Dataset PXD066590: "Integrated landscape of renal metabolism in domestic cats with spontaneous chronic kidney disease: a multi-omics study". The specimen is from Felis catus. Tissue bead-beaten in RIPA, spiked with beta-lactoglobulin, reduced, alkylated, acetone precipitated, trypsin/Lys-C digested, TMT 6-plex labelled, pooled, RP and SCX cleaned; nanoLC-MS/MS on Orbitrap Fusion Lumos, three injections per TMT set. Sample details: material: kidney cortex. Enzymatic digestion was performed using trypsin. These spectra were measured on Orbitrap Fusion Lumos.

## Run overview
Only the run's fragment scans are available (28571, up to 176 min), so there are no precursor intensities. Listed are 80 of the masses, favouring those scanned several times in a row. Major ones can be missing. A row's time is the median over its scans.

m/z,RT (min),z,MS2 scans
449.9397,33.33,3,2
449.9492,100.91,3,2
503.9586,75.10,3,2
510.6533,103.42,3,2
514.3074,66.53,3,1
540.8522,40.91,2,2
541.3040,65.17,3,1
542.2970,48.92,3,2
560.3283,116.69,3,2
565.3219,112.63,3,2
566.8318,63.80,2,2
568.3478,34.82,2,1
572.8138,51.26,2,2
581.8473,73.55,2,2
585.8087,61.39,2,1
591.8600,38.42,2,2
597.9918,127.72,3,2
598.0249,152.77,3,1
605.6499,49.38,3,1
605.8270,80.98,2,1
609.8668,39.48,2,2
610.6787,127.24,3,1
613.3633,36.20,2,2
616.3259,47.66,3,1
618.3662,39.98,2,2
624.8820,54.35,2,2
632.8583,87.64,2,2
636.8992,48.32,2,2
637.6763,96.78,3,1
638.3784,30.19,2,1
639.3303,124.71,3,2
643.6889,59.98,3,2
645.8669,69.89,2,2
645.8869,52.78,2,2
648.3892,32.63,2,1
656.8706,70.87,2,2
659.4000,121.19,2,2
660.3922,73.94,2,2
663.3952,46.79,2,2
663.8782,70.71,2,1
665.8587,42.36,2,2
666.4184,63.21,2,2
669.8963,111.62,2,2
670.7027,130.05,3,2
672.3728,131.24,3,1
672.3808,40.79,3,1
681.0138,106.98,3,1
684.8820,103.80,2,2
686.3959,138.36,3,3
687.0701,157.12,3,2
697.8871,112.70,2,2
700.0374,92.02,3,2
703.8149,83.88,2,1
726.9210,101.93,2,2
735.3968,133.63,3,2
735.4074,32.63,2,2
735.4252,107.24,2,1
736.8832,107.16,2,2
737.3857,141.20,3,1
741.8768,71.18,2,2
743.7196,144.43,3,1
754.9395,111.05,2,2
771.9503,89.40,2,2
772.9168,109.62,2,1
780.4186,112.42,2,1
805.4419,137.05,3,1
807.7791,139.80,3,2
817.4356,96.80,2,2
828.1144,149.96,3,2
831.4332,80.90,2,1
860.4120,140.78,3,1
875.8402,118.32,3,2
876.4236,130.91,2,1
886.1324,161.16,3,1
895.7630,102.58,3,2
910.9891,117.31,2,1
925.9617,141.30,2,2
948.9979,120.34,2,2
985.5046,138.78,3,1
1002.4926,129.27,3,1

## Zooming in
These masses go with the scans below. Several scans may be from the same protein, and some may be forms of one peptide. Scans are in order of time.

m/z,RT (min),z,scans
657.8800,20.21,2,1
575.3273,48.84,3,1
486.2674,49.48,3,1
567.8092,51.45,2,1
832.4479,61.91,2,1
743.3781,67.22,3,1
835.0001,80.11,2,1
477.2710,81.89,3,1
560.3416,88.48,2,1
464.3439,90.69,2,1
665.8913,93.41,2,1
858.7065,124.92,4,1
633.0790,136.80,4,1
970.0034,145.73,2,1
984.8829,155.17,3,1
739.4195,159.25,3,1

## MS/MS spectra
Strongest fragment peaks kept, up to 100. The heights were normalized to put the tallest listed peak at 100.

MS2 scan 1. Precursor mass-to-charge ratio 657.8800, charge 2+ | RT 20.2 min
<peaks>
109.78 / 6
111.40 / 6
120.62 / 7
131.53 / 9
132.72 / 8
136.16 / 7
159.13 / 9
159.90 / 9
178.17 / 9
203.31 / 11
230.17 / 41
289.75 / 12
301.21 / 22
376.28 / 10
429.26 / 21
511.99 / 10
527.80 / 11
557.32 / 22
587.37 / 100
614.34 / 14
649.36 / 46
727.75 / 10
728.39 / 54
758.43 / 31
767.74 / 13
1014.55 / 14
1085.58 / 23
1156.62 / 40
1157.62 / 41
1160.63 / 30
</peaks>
Call: [TMT6plex]-AQQGNPGGK[TMT6plex] (prob. 99%)
Interpreted peaks: 230.17 [tag ion], 301.21 [b1+], 376.28 [y1+], 429.26 [b2+], 557.32 [b3+], 587.37 [y4+], 614.34 [b4+], 649.36 [parent-NH3++], 728.39 [b5+], 758.43 [y6+], 1014.55 [y8+]

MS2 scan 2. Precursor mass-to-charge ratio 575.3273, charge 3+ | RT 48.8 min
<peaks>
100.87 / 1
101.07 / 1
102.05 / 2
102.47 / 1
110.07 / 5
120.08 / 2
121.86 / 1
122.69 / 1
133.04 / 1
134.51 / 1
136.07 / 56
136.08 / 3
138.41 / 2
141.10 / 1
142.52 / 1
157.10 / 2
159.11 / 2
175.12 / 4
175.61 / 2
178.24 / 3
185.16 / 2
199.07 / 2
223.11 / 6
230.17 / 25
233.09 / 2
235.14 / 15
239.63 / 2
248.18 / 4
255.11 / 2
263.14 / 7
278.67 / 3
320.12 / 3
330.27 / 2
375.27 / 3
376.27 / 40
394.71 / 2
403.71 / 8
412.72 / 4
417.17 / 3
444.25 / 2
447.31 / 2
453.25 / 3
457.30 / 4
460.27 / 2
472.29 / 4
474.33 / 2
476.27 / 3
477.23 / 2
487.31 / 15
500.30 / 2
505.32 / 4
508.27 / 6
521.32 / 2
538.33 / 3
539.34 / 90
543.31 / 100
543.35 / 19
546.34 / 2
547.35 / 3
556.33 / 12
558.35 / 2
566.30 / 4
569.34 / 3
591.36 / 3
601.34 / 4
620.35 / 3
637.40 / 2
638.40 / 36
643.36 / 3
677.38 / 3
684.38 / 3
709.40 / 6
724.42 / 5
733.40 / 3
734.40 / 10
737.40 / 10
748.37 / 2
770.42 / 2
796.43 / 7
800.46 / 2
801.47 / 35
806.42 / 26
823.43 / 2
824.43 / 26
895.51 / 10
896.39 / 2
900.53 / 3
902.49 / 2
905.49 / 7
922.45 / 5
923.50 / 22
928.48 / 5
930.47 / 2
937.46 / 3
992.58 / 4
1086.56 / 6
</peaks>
Call: K[TMT6plex]ESYSVYVYK[TMT6plex] (prob. 95%)
Interpreted peaks: 102.05 [Imm-E], 136.07 [Imm-Y], 230.17 [tag ion], 235.14 [int. VY-CO], 263.14 [int. VY], 278.67 [b3-H2O++], 330.27 [a1+], 376.27 [y1+], 403.71 [b5-H2O++], 412.72 [b5++], 453.25 [b6-H2O++], 487.31 [b2+], 521.32 [y2-H2O+], 539.34 [y2+], 546.34 [a3+], 556.33 [b3-H2O+], 638.40 [y3+], 709.40 [a4+], 737.40 [b4+], 796.43 [a5+], 801.47 [y4+], 806.42 [b5-H2O+], 824.43 [b5+], 895.51 [a6+], 900.53 [y5+], 905.49 [b6-H2O+], 923.50 [b6+], 1086.56 [b7+]

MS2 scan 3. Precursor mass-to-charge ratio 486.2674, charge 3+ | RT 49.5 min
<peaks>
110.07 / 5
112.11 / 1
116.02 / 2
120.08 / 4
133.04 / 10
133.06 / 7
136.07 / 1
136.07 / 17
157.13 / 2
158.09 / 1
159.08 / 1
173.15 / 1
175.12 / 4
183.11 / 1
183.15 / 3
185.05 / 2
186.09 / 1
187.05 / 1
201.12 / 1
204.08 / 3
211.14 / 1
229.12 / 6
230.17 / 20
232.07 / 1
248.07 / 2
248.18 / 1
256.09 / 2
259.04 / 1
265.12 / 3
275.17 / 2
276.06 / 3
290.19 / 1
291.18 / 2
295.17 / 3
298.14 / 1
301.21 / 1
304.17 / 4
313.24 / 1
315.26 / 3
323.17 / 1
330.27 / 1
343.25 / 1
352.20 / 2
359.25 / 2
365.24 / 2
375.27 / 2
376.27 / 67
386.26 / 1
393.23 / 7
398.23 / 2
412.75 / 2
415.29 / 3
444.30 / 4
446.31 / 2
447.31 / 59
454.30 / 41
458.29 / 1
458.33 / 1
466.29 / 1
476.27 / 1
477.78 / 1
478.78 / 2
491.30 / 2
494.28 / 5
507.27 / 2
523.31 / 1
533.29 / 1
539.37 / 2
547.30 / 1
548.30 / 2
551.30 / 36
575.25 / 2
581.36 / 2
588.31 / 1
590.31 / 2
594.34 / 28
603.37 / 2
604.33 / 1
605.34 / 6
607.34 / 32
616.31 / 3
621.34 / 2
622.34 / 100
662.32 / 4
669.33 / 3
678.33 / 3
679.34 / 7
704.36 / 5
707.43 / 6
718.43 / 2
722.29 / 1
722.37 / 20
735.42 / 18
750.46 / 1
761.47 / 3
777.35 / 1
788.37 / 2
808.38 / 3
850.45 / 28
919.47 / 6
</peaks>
Call: [TMT6plex]-YTGALDC[Carbamidomethyl]AK[TMT6plex] (prob. 99%)
Interpreted peaks: 133.04 [Imm-C(cam)], 136.07 [Imm-Y], 159.08 [int. TG], 201.12 [int. LD-CO], 204.08 [int. C[Carbamidomethyl]A-CO], 229.12 [int. LD], 230.17 [tag ion], 232.07 [int. C[Carbamidomethyl]A], 248.07 [int. DC[Carbamidomethyl]-CO], 276.06 [int. DC[Carbamidomethyl]], 304.17 [y3++], 359.25 [y1-NH3+], 365.24 [a1+], 376.27 [y1+], 393.23 [b1+], 447.31 [y2+], 466.29 [a2+], 476.27 [b2-H2O+], 494.28 [b2+], 523.31 [a3+], 533.29 [b3-H2O+], 551.30 [b3+], 590.31 [y3-NH3+], 594.34 [a4+], 604.33 [b4-H2O+], 607.34 [y3+], 622.34 [b4+], 704.36 [y4-H2O+], 707.43 [a5+], 722.37 [y4+], 735.42 [b5+], 850.45 [b6+]

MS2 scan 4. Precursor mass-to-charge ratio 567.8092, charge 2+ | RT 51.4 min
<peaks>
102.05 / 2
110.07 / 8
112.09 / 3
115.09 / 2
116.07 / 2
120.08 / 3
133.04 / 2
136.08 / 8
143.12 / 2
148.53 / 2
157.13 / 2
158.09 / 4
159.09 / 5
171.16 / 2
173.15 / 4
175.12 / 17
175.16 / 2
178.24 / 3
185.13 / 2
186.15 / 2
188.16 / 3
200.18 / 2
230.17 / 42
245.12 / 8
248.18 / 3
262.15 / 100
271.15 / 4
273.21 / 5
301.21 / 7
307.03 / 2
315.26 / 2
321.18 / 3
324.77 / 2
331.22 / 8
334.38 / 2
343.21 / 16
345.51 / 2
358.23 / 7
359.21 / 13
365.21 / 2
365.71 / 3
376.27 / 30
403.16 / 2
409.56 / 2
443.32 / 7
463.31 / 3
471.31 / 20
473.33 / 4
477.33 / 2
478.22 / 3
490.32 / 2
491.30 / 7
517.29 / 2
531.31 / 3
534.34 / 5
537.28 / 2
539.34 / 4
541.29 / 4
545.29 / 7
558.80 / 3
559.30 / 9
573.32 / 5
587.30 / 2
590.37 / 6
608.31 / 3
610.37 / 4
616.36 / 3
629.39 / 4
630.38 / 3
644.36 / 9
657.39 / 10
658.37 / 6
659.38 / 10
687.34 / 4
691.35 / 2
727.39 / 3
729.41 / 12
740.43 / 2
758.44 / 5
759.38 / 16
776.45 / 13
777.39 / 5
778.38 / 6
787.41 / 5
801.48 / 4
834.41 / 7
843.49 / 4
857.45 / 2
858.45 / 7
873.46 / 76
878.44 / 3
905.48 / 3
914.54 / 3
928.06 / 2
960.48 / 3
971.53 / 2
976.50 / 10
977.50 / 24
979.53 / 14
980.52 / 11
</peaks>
Call: [TMT6plex]-AGLWTDSR (prob. 99%)
Interpreted peaks: 112.09 [Imm-R-NH3], 158.09 [y1-NH3+], 159.09 [Imm-W], 175.12 [y1+], 230.17 [tag ion], 245.12 [y2-NH3+], 262.15 [y2+], 273.21 [a1+], 301.21 [b1+], 358.23 [b2+], 403.16 [int. WTD], 443.32 [a3+], 471.31 [b3+], 478.22 [y4+], 558.80 [parent-H2O++], 629.39 [a4+], 657.39 [b4+], 740.43 [b5-H2O+], 758.44 [b5+], 777.39 [y6+], 834.41 [y7+], 873.46 [b6+]

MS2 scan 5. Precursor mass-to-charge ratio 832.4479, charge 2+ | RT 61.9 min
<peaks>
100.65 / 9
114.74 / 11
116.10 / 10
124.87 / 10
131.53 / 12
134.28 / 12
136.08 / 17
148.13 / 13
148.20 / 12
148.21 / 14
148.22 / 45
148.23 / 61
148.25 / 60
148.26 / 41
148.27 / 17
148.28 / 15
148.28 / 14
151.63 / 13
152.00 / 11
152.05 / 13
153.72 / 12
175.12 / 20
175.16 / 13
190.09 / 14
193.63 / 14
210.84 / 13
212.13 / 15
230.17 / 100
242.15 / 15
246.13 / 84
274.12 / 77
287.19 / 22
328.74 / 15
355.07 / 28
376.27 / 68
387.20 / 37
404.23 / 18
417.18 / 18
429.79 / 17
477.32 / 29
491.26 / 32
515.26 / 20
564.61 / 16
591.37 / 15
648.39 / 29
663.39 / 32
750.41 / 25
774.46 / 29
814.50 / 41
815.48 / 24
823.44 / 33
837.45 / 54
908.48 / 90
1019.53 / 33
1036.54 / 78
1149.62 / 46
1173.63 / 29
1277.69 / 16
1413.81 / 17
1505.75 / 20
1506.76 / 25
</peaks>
Call: C[Carbamidomethyl]LLQIQASSGETK[TMT6plex] (prob. 99%)
Interpreted peaks: 230.17 [tag ion], 242.15 [int. LQ], 246.13 [a2+], 274.12 [b2+], 376.27 [y1+], 387.20 [b3+], 477.32 [y2+], 515.26 [b4+], 663.39 [y4+], 750.41 [y5+], 823.44 [parent-H2O++], 837.45 [y6+], 908.48 [y7+], 1019.53 [y8-NH3+], 1036.54 [y8+], 1149.62 [y9+], 1277.69 [y10+]

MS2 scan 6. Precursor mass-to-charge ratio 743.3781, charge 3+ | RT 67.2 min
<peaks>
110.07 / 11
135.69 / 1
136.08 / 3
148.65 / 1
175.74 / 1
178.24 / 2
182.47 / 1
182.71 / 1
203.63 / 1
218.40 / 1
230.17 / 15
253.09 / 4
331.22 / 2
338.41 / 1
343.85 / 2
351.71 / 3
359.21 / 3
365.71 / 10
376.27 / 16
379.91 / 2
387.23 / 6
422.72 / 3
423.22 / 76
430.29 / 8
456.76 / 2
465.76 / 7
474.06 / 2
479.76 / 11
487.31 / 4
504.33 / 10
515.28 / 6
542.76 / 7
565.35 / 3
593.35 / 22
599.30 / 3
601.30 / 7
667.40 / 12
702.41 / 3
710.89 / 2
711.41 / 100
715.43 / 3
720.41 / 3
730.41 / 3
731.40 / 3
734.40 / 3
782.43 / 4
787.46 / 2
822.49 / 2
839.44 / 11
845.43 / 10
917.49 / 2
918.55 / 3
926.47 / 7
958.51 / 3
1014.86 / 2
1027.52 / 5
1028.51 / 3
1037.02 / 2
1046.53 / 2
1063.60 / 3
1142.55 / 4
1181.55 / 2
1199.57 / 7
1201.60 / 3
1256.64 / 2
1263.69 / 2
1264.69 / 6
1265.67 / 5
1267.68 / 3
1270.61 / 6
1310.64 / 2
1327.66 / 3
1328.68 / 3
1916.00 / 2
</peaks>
Call: [TMT6plex]-SLYHDIAGDTSGDYQK[TMT6plex] (prob. 99%)
Interpreted peaks: 110.07 [Imm-H], 136.08 [Imm-Y], 230.17 [tag ion], 253.09 [int. HD], 365.71 [b4++], 376.27 [y1+], 423.22 [b5++], 430.29 [b2+], 479.76 [b6++], 487.31 [y2-NH3+], 504.33 [y2+], 515.28 [b7++], 565.35 [a3+], 593.35 [b3+], 601.30 [b9++], 667.40 [y3+], 702.41 [a4+], 730.41 [b4+], 782.43 [y4+], 839.44 [y5+], 845.43 [b5+], 926.47 [y6+], 958.51 [b6+], 1027.52 [y7+], 1142.55 [y8+], 1181.55 [y9-H2O+], 1199.57 [y9+], 1201.60 [b9+], 1270.61 [y10+]

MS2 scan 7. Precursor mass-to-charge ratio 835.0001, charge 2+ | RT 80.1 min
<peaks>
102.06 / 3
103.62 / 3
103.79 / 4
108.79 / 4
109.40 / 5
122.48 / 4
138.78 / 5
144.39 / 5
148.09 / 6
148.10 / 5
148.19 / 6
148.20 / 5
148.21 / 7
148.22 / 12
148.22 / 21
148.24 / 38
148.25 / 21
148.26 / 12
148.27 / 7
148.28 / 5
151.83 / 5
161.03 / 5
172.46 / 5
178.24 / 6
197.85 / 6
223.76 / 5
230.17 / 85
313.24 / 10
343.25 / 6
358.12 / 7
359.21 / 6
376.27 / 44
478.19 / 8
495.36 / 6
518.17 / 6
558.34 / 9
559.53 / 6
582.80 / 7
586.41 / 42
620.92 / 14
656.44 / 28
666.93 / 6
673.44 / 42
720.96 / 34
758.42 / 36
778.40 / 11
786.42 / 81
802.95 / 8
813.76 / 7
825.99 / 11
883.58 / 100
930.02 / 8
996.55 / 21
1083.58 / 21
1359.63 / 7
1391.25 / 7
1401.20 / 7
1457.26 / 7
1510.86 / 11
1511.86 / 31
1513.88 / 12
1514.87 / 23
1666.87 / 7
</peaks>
Call: [Acetyl]-ADEAK[TMT6plex]PISPLK[TMT6plex] (prob. 99%)
Interpreted peaks: 230.17 [tag ion], 358.12 [b3+], 376.27 [y1+], 558.34 [int. EAK[TMT6plex]], 586.41 [y3+], 620.92 [y7++], 656.44 [y8++], 673.44 [y4+], 720.96 [y9++], 758.42 [a5+], 786.42 [b5+], 825.99 [parent-H2O++], 883.58 [y6+], 996.55 [b7+], 1083.58 [b8+]

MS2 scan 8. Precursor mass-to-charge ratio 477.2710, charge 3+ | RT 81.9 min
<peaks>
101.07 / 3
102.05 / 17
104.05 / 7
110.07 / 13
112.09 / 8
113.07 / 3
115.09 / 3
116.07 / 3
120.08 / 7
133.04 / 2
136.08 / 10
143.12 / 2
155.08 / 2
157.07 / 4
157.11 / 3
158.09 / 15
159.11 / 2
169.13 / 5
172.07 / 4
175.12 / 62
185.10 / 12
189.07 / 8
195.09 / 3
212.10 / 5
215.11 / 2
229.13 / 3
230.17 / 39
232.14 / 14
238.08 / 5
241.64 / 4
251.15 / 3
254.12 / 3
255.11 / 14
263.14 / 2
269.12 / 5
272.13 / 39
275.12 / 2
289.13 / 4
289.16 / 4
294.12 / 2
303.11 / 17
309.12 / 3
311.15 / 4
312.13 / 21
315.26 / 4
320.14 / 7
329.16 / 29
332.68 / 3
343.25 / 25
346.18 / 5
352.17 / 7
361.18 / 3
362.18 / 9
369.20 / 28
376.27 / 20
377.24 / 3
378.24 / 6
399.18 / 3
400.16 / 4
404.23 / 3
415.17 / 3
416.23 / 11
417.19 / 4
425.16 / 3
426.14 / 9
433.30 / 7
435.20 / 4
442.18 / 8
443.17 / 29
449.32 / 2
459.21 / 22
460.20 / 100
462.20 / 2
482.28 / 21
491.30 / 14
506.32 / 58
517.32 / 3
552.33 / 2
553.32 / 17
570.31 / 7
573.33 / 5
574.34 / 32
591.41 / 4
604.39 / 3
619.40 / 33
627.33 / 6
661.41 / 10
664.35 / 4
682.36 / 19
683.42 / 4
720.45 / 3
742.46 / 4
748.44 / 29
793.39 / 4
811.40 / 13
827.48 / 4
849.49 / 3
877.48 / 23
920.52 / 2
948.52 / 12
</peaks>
Call: [TMT6plex]-LYIEEALHGR (prob. 99%)
Interpreted peaks: 102.05 [Imm-E], 110.07 [Imm-H], 112.09 [Imm-R-NH3], 136.08 [Imm-Y], 157.11 [y1-H2O+], 158.09 [y1-NH3+], 175.12 [y1+], 185.10 [y3++], 215.11 [y2-NH3+], 230.17 [tag ion], 232.14 [y2+], 241.64 [y4++], 315.26 [a1+], 332.68 [y6-H2O++], 343.25 [b1+], 352.17 [y3-NH3+], 369.20 [y3+], 482.28 [y4+], 506.32 [b2+], 553.32 [y5+], 591.41 [a3+], 619.40 [b3+], 664.35 [y6-H2O+], 682.36 [y6+], 720.45 [a4+], 748.44 [b4+], 793.39 [y7-H2O+], 811.40 [y7+], 849.49 [a5+], 877.48 [b5+], 920.52 [a6+], 948.52 [b6+]

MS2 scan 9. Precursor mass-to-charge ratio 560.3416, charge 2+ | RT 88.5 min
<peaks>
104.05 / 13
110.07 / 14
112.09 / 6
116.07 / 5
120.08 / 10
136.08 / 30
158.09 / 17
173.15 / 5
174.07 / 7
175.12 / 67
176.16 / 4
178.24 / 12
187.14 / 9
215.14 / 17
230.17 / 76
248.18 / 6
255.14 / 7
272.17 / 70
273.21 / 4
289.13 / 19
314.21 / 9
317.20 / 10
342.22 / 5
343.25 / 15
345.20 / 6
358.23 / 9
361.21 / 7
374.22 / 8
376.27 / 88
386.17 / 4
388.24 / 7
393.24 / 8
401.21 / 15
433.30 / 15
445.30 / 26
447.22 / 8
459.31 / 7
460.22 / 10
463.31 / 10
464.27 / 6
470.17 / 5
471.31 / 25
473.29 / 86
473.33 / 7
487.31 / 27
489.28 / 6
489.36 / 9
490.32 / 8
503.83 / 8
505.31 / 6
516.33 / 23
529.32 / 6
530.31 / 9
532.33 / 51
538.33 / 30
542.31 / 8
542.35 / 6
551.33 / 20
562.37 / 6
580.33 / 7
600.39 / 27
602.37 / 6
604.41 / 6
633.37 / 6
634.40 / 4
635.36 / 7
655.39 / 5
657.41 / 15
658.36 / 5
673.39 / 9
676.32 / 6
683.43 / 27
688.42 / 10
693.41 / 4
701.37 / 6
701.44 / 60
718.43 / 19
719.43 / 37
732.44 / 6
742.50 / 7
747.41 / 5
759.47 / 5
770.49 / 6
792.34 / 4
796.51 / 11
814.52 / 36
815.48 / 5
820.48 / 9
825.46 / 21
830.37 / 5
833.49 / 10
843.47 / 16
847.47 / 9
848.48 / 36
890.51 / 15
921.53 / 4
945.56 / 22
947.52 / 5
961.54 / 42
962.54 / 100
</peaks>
Call: [TMT6plex]-GTVLTLMR (prob. 99%)
Interpreted peaks: 104.05 [Imm-M], 112.09 [Imm-R-NH3], 158.09 [y1-NH3+], 175.12 [y1+], 230.17 [tag ion], 289.13 [y2-NH3+], 314.21 [int. TVL], 388.24 [b2+], 459.31 [a3+], 487.31 [b3+], 551.33 [parent-H2O++], 600.39 [b4+], 633.37 [y5+], 683.43 [b5-H2O+], 701.44 [b5+], 732.44 [y6+], 796.51 [b6-H2O+], 814.52 [b6+], 815.48 [y7-H2O+], 833.49 [y7+], 945.56 [b7+]

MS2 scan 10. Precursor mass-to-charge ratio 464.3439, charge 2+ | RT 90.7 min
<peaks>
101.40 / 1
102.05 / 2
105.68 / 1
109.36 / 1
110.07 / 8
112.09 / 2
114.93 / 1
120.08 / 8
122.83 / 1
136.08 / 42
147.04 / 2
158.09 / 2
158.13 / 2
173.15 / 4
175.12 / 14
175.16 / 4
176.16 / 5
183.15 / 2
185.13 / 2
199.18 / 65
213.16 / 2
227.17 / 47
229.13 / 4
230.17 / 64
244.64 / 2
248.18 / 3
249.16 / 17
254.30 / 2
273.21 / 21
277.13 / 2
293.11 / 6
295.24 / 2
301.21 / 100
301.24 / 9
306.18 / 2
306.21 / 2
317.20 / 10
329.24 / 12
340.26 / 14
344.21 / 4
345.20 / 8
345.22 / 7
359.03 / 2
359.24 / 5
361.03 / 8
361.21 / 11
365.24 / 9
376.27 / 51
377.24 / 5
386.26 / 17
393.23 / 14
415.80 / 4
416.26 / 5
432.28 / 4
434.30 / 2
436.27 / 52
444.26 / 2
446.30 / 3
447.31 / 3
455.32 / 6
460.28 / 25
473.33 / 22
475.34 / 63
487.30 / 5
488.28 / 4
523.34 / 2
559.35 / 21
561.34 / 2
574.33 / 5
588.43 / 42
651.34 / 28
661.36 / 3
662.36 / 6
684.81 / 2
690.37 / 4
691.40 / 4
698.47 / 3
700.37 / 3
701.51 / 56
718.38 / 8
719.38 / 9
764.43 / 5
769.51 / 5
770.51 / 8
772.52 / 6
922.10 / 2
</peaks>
Call: none found

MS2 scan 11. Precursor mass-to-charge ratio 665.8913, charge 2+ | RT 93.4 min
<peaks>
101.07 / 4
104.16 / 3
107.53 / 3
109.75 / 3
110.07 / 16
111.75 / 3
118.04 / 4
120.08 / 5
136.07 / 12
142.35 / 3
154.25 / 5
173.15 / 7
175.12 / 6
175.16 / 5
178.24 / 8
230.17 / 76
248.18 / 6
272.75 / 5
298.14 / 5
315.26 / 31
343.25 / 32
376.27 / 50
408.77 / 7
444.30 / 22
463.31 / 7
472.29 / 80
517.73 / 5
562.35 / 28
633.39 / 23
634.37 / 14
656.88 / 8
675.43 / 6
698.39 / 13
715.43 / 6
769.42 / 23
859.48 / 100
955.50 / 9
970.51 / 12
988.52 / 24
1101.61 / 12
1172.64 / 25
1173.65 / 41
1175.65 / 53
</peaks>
Call: [TMT6plex]-LEPEAWK[TMT6plex] (prob. 98%)
Interpreted peaks: 230.17 [tag ion], 298.14 [int. PEA], 315.26 [a1+], 343.25 [b1+], 376.27 [y1+], 444.30 [a2+], 472.29 [b2+], 562.35 [y2+], 633.39 [y3+], 656.88 [parent-H2O++], 698.39 [b4+], 769.42 [b5+], 859.48 [y5+], 955.50 [b6+], 970.51 [y6-H2O+], 988.52 [y6+]

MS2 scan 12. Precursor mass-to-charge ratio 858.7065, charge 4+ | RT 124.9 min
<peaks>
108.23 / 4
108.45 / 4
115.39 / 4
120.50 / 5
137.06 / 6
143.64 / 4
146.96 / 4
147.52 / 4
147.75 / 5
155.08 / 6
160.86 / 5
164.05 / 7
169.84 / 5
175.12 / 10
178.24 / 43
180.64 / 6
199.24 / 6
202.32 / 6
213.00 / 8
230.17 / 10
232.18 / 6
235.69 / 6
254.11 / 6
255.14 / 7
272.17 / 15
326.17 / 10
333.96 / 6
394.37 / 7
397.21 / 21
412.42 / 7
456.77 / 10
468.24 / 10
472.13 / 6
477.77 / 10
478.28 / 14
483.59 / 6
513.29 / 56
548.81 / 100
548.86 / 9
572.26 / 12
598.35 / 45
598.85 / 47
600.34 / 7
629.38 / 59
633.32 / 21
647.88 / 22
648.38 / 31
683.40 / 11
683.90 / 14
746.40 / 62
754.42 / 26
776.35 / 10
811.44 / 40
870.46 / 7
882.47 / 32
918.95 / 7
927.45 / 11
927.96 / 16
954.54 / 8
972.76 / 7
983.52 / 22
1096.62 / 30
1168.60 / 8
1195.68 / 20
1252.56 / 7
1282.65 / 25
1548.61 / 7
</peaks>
Call: [Acetyl]-AASK[TMT6plex]PVEAAVVAAAAPSSGSGVGGGGATAGPGTGGLPR (prob. 90%)
Interpreted peaks: 155.08 [int. GP], 175.12 [y1+], 230.17 [tag ion], 254.11 [b3-H2O+], 255.14 [y2-NH3+], 272.17 [y2+], 326.17 [int. PVE], 397.21 [int. PVEA], 468.24 [int. PVEAA], 477.77 [b7++], 513.29 [b8++], 548.81 [b9++], 598.35 [b10++], 598.85 [b10++ M+1], 600.34 [y6+], 629.38 [b4+], 633.32 [y16-NH3++], 647.88 [b11++], 648.38 [b11++ M+1], 683.40 [b12++], 683.90 [b12++ M+1], 754.42 [y8+], 811.44 [y9+], 882.47 [y10+], 918.95 [y23-NH3++], 927.45 [y23++], 927.96 [y23++ M+1], 954.54 [b7+], 983.52 [y11+], 1096.62 [b9+], 1168.60 [y14+], 1195.68 [b10+], 1282.65 [y16+]

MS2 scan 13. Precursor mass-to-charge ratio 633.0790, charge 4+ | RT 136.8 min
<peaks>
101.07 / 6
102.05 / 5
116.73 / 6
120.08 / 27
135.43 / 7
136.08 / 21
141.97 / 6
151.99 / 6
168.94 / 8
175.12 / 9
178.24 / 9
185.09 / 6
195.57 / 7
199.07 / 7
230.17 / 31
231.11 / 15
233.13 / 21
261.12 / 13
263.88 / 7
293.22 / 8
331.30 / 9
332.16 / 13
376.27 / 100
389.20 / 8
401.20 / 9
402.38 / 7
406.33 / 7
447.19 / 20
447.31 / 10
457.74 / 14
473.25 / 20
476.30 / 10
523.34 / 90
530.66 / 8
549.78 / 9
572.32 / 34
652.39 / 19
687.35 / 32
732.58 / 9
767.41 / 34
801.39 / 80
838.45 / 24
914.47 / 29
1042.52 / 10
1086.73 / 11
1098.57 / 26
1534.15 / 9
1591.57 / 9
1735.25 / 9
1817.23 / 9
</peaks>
Call: [TMT6plex]-ENVDNLQSSLTPYADEFK[TMT6plex] via the M+1 peak (prob. 99%)
Interpreted peaks: 101.07 [Imm-Q], 102.05 [Imm-E], 120.08 [Imm-F], 136.08 [Imm-Y], 230.17 [tag ion], 233.13 [int. PY-CO], 261.12 [int. PY], 332.16 [int. PYA], 376.27 [y1+], 389.20 [int. SSLT], 447.19 [int. PYAD], 473.25 [b2+], 523.34 [y2+], 549.78 [y7++], 572.32 [b3+], 652.39 [y3+], 687.35 [b4+], 767.41 [y4+], 801.39 [b5+], 838.45 [y5+], 914.47 [b6+], 1042.52 [b7+], 1098.57 [y7+]

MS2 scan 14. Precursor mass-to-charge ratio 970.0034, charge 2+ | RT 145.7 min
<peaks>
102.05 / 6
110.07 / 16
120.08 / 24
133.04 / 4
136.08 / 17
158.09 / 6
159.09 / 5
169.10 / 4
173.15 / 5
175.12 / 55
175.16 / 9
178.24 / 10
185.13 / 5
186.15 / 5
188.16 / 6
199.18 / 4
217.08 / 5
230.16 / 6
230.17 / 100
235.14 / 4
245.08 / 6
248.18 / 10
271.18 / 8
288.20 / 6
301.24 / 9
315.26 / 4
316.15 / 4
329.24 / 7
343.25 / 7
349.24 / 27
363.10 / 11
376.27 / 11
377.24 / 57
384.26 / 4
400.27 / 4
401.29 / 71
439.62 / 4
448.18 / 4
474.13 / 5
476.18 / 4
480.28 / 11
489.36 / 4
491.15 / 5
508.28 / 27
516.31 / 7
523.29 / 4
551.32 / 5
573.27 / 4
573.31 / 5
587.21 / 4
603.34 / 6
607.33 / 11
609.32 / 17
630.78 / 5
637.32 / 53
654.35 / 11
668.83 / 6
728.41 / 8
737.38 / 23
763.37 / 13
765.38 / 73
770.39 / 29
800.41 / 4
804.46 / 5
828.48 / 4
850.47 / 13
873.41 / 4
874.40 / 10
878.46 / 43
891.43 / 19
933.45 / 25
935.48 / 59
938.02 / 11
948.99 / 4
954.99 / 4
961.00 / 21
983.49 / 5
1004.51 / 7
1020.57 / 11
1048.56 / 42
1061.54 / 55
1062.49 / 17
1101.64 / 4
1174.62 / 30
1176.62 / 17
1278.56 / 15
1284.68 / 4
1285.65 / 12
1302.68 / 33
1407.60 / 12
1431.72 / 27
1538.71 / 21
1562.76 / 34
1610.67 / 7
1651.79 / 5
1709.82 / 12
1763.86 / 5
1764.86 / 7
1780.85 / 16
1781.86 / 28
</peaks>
Call: [TMT6plex]-FMEQLGIQC[Carbamidomethyl]SDLLR (prob. 99%)
Interpreted peaks: 102.05 [Imm-E], 120.08 [Imm-F], 133.04 [Imm-C(cam)], 158.09 [y1-NH3+], 175.12 [y1+], 230.17 [tag ion], 271.18 [y2-NH3+], 288.20 [y2+], 316.15 [int. SDL], 349.24 [a1+], 363.10 [int. C[Carbamidomethyl]SD], 377.24 [b1+], 384.26 [y3-NH3+], 401.29 [y3+], 476.18 [int. C[Carbamidomethyl]SDL], 480.28 [a2+], 491.15 [int. QC[Carbamidomethyl]SD], 508.28 [b2+], 516.31 [y4+], 603.34 [y5+], 609.32 [a3+], 637.32 [b3+], 737.38 [a4+], 763.37 [y6+], 765.38 [b4+], 850.47 [a5+], 874.40 [y7-NH3+], 878.46 [b5+], 891.43 [y7+], 935.48 [b6+], 961.00 [parent-H2O++], 1004.51 [y8+], 1020.57 [a7+], 1048.56 [b7+], 1061.54 [y9+], 1174.62 [y10+], 1176.62 [b8+], 1284.68 [y11-H2O+], 1285.65 [y11-NH3+], 1302.68 [y11+], 1431.72 [y12+], 1538.71 [b11+], 1562.76 [y13+], 1651.79 [b12+]

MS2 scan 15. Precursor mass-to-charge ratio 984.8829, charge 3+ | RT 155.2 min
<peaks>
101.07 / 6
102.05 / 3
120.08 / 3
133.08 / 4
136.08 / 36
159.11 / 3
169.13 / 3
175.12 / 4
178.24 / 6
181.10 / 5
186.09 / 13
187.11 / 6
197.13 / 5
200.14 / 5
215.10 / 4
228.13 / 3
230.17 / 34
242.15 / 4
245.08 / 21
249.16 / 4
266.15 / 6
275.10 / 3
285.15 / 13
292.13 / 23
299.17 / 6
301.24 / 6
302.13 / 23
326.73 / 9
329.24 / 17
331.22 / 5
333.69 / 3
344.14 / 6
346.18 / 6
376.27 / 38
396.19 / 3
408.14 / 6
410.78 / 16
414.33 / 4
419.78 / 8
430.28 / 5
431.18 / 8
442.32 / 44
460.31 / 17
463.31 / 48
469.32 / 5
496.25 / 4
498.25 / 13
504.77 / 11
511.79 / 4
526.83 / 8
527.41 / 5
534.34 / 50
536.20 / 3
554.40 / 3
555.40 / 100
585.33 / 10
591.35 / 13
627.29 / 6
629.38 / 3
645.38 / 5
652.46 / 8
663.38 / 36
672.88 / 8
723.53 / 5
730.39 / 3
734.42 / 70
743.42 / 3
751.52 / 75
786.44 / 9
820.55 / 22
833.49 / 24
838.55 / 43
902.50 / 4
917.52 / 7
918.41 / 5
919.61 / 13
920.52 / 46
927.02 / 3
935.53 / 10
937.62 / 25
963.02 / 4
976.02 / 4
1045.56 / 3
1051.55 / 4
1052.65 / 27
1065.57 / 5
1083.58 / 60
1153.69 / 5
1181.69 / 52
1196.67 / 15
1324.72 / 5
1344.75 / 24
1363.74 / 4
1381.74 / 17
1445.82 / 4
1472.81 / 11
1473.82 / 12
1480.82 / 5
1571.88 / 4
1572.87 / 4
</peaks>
Call: [TMT6plex]-VILPVSVDEYQVGQLYSVAEASK[TMT6plex] (prob. 99%)
Interpreted peaks: 101.07 [Imm-Q], 102.05 [Imm-E], 136.08 [Imm-Y], 159.11 [int. VS-CO], 169.13 [int. PV-CO], 186.09 [int. GQ], 187.11 [int. VS], 197.13 [int. PV], 200.14 [int. QV-CO], 215.10 [int. VD], 228.13 [int. QV], 230.17 [tag ion], 242.15 [int. QL], 245.08 [int. DE], 285.15 [int. QVG], 292.13 [int. YQ], 299.17 [int. GQL], 301.24 [a1+], 302.13 [int. SVD], 329.24 [b1+], 344.14 [int. VDE], 376.27 [y1+], 408.14 [int. DEY], 414.33 [a2+], 431.18 [int. SVDE], 442.32 [b2+], 463.31 [y2+], 498.25 [int. PVSVD], 527.41 [a3+], 534.34 [y3+], 536.20 [int. DEYQ], 555.40 [b3+], 627.29 [int. PVSVDE], 645.38 [y4-H2O+], 652.46 [b4+], 663.38 [y4+], 723.53 [a5+], 734.42 [y5+], 751.52 [b5+], 820.55 [b6-H2O+], 833.49 [y6+], 838.55 [b6+], 902.50 [y7-H2O+], 919.61 [b7-H2O+], 920.52 [y7+], 937.62 [b7+], 1052.65 [b8+], 1065.57 [y8-H2O+], 1083.58 [y8+], 1153.69 [a9+], 1181.69 [b9+], 1196.67 [y9+], 1324.72 [y10+], 1344.75 [b10+], 1363.74 [y11-H2O+], 1381.74 [y11+], 1472.81 [b11+], 1473.82 [b11+ M+1], 1480.82 [y12+], 1571.88 [b12+]

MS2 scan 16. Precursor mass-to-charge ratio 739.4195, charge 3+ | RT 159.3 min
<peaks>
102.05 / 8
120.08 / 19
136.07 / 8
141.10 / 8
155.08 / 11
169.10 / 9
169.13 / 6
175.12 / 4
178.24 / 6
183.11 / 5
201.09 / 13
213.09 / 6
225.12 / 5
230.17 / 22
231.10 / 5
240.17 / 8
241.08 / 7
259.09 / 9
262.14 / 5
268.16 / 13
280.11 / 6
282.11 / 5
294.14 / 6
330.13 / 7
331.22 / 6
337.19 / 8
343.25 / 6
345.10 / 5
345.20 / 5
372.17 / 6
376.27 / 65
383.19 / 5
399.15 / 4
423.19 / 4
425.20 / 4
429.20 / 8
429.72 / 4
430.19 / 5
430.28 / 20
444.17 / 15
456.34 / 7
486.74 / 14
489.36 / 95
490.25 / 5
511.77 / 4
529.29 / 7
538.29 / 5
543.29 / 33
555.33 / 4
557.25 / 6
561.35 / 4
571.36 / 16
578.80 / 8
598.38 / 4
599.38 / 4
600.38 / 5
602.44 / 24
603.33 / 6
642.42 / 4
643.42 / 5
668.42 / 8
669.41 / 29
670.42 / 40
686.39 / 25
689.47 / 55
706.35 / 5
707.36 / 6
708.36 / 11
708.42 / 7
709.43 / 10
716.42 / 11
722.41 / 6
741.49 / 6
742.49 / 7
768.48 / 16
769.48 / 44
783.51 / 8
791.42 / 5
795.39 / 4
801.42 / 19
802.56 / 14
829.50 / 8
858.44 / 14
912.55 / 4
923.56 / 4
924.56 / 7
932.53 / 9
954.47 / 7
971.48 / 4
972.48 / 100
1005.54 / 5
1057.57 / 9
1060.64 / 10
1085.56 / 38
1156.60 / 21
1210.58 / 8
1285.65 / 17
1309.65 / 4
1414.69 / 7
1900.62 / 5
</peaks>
Call: no peptide assigned

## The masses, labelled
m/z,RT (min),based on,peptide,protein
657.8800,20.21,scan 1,[TMT6plex]-AQQGNPGGK[TMT6plex],LPP
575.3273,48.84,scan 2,K[TMT6plex]ESYSVYVYK[TMT6plex],a variant or close relative of H2BC4
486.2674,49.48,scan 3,[TMT6plex]-YTGALDC[Carbamidomethyl]AK[TMT6plex],SLC25A20
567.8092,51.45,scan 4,[TMT6plex]-AGLWTDSR,XPNPEP2
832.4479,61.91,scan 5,C[Carbamidomethyl]LLQIQASSGETK[TMT6plex],SLC25A20
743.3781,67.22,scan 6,[TMT6plex]-SLYHDIAGDTSGDYQK[TMT6plex],ANXA11
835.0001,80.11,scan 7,[Acetyl]-ADEAK[TMT6plex]PISPLK[TMT6plex],SLC25A20
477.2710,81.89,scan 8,[TMT6plex]-LYIEEALHGR,a variant or close relative of UGT3A2
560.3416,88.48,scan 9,[TMT6plex]-GTVLTLMR,SLC25A20
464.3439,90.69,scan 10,not assigned,-
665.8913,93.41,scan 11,[TMT6plex]-LEPEAWK[TMT6plex],PITPNA
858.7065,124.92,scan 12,[Acetyl]-AASK[TMT6plex]PVEAAVVAAAAPSSGSGVGGGGATAGPGTGGLPR,TOMM70
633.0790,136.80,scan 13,[TMT6plex]-ENVDNLQSSLTPYADEFK[TMT6plex] via the M+1 peak,APOA4
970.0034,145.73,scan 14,[TMT6plex]-FMEQLGIQC[Carbamidomethyl]SDLLR,a variant or close relative of UGT3A2
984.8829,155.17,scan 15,[TMT6plex]-VILPVSVDEYQVGQLYSVAEASK[TMT6plex],PITPNA
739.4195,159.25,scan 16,not assigned,-

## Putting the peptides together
- Scans 3, 5, 7 and 9: 4 peptides of Solute carrier family 25 member 20 (SLC25A20, A0ABI8AT07). These scans cover residues 2-12, 136-157 and 171-178 of its 301 residues.
- Scans 8 and 14: 2 peptides of UDP-glucuronosyltransferase (UGT3A2, A0ABI7Y5G0) or of its close relatives.
- Scans 11 and 15: 2 peptides of Phosphatidylinositol transfer protein alpha isoform (PITPNA, A0ABI8ALN4). These scans cover residues 7-29 and 126-132 of its 268 residues.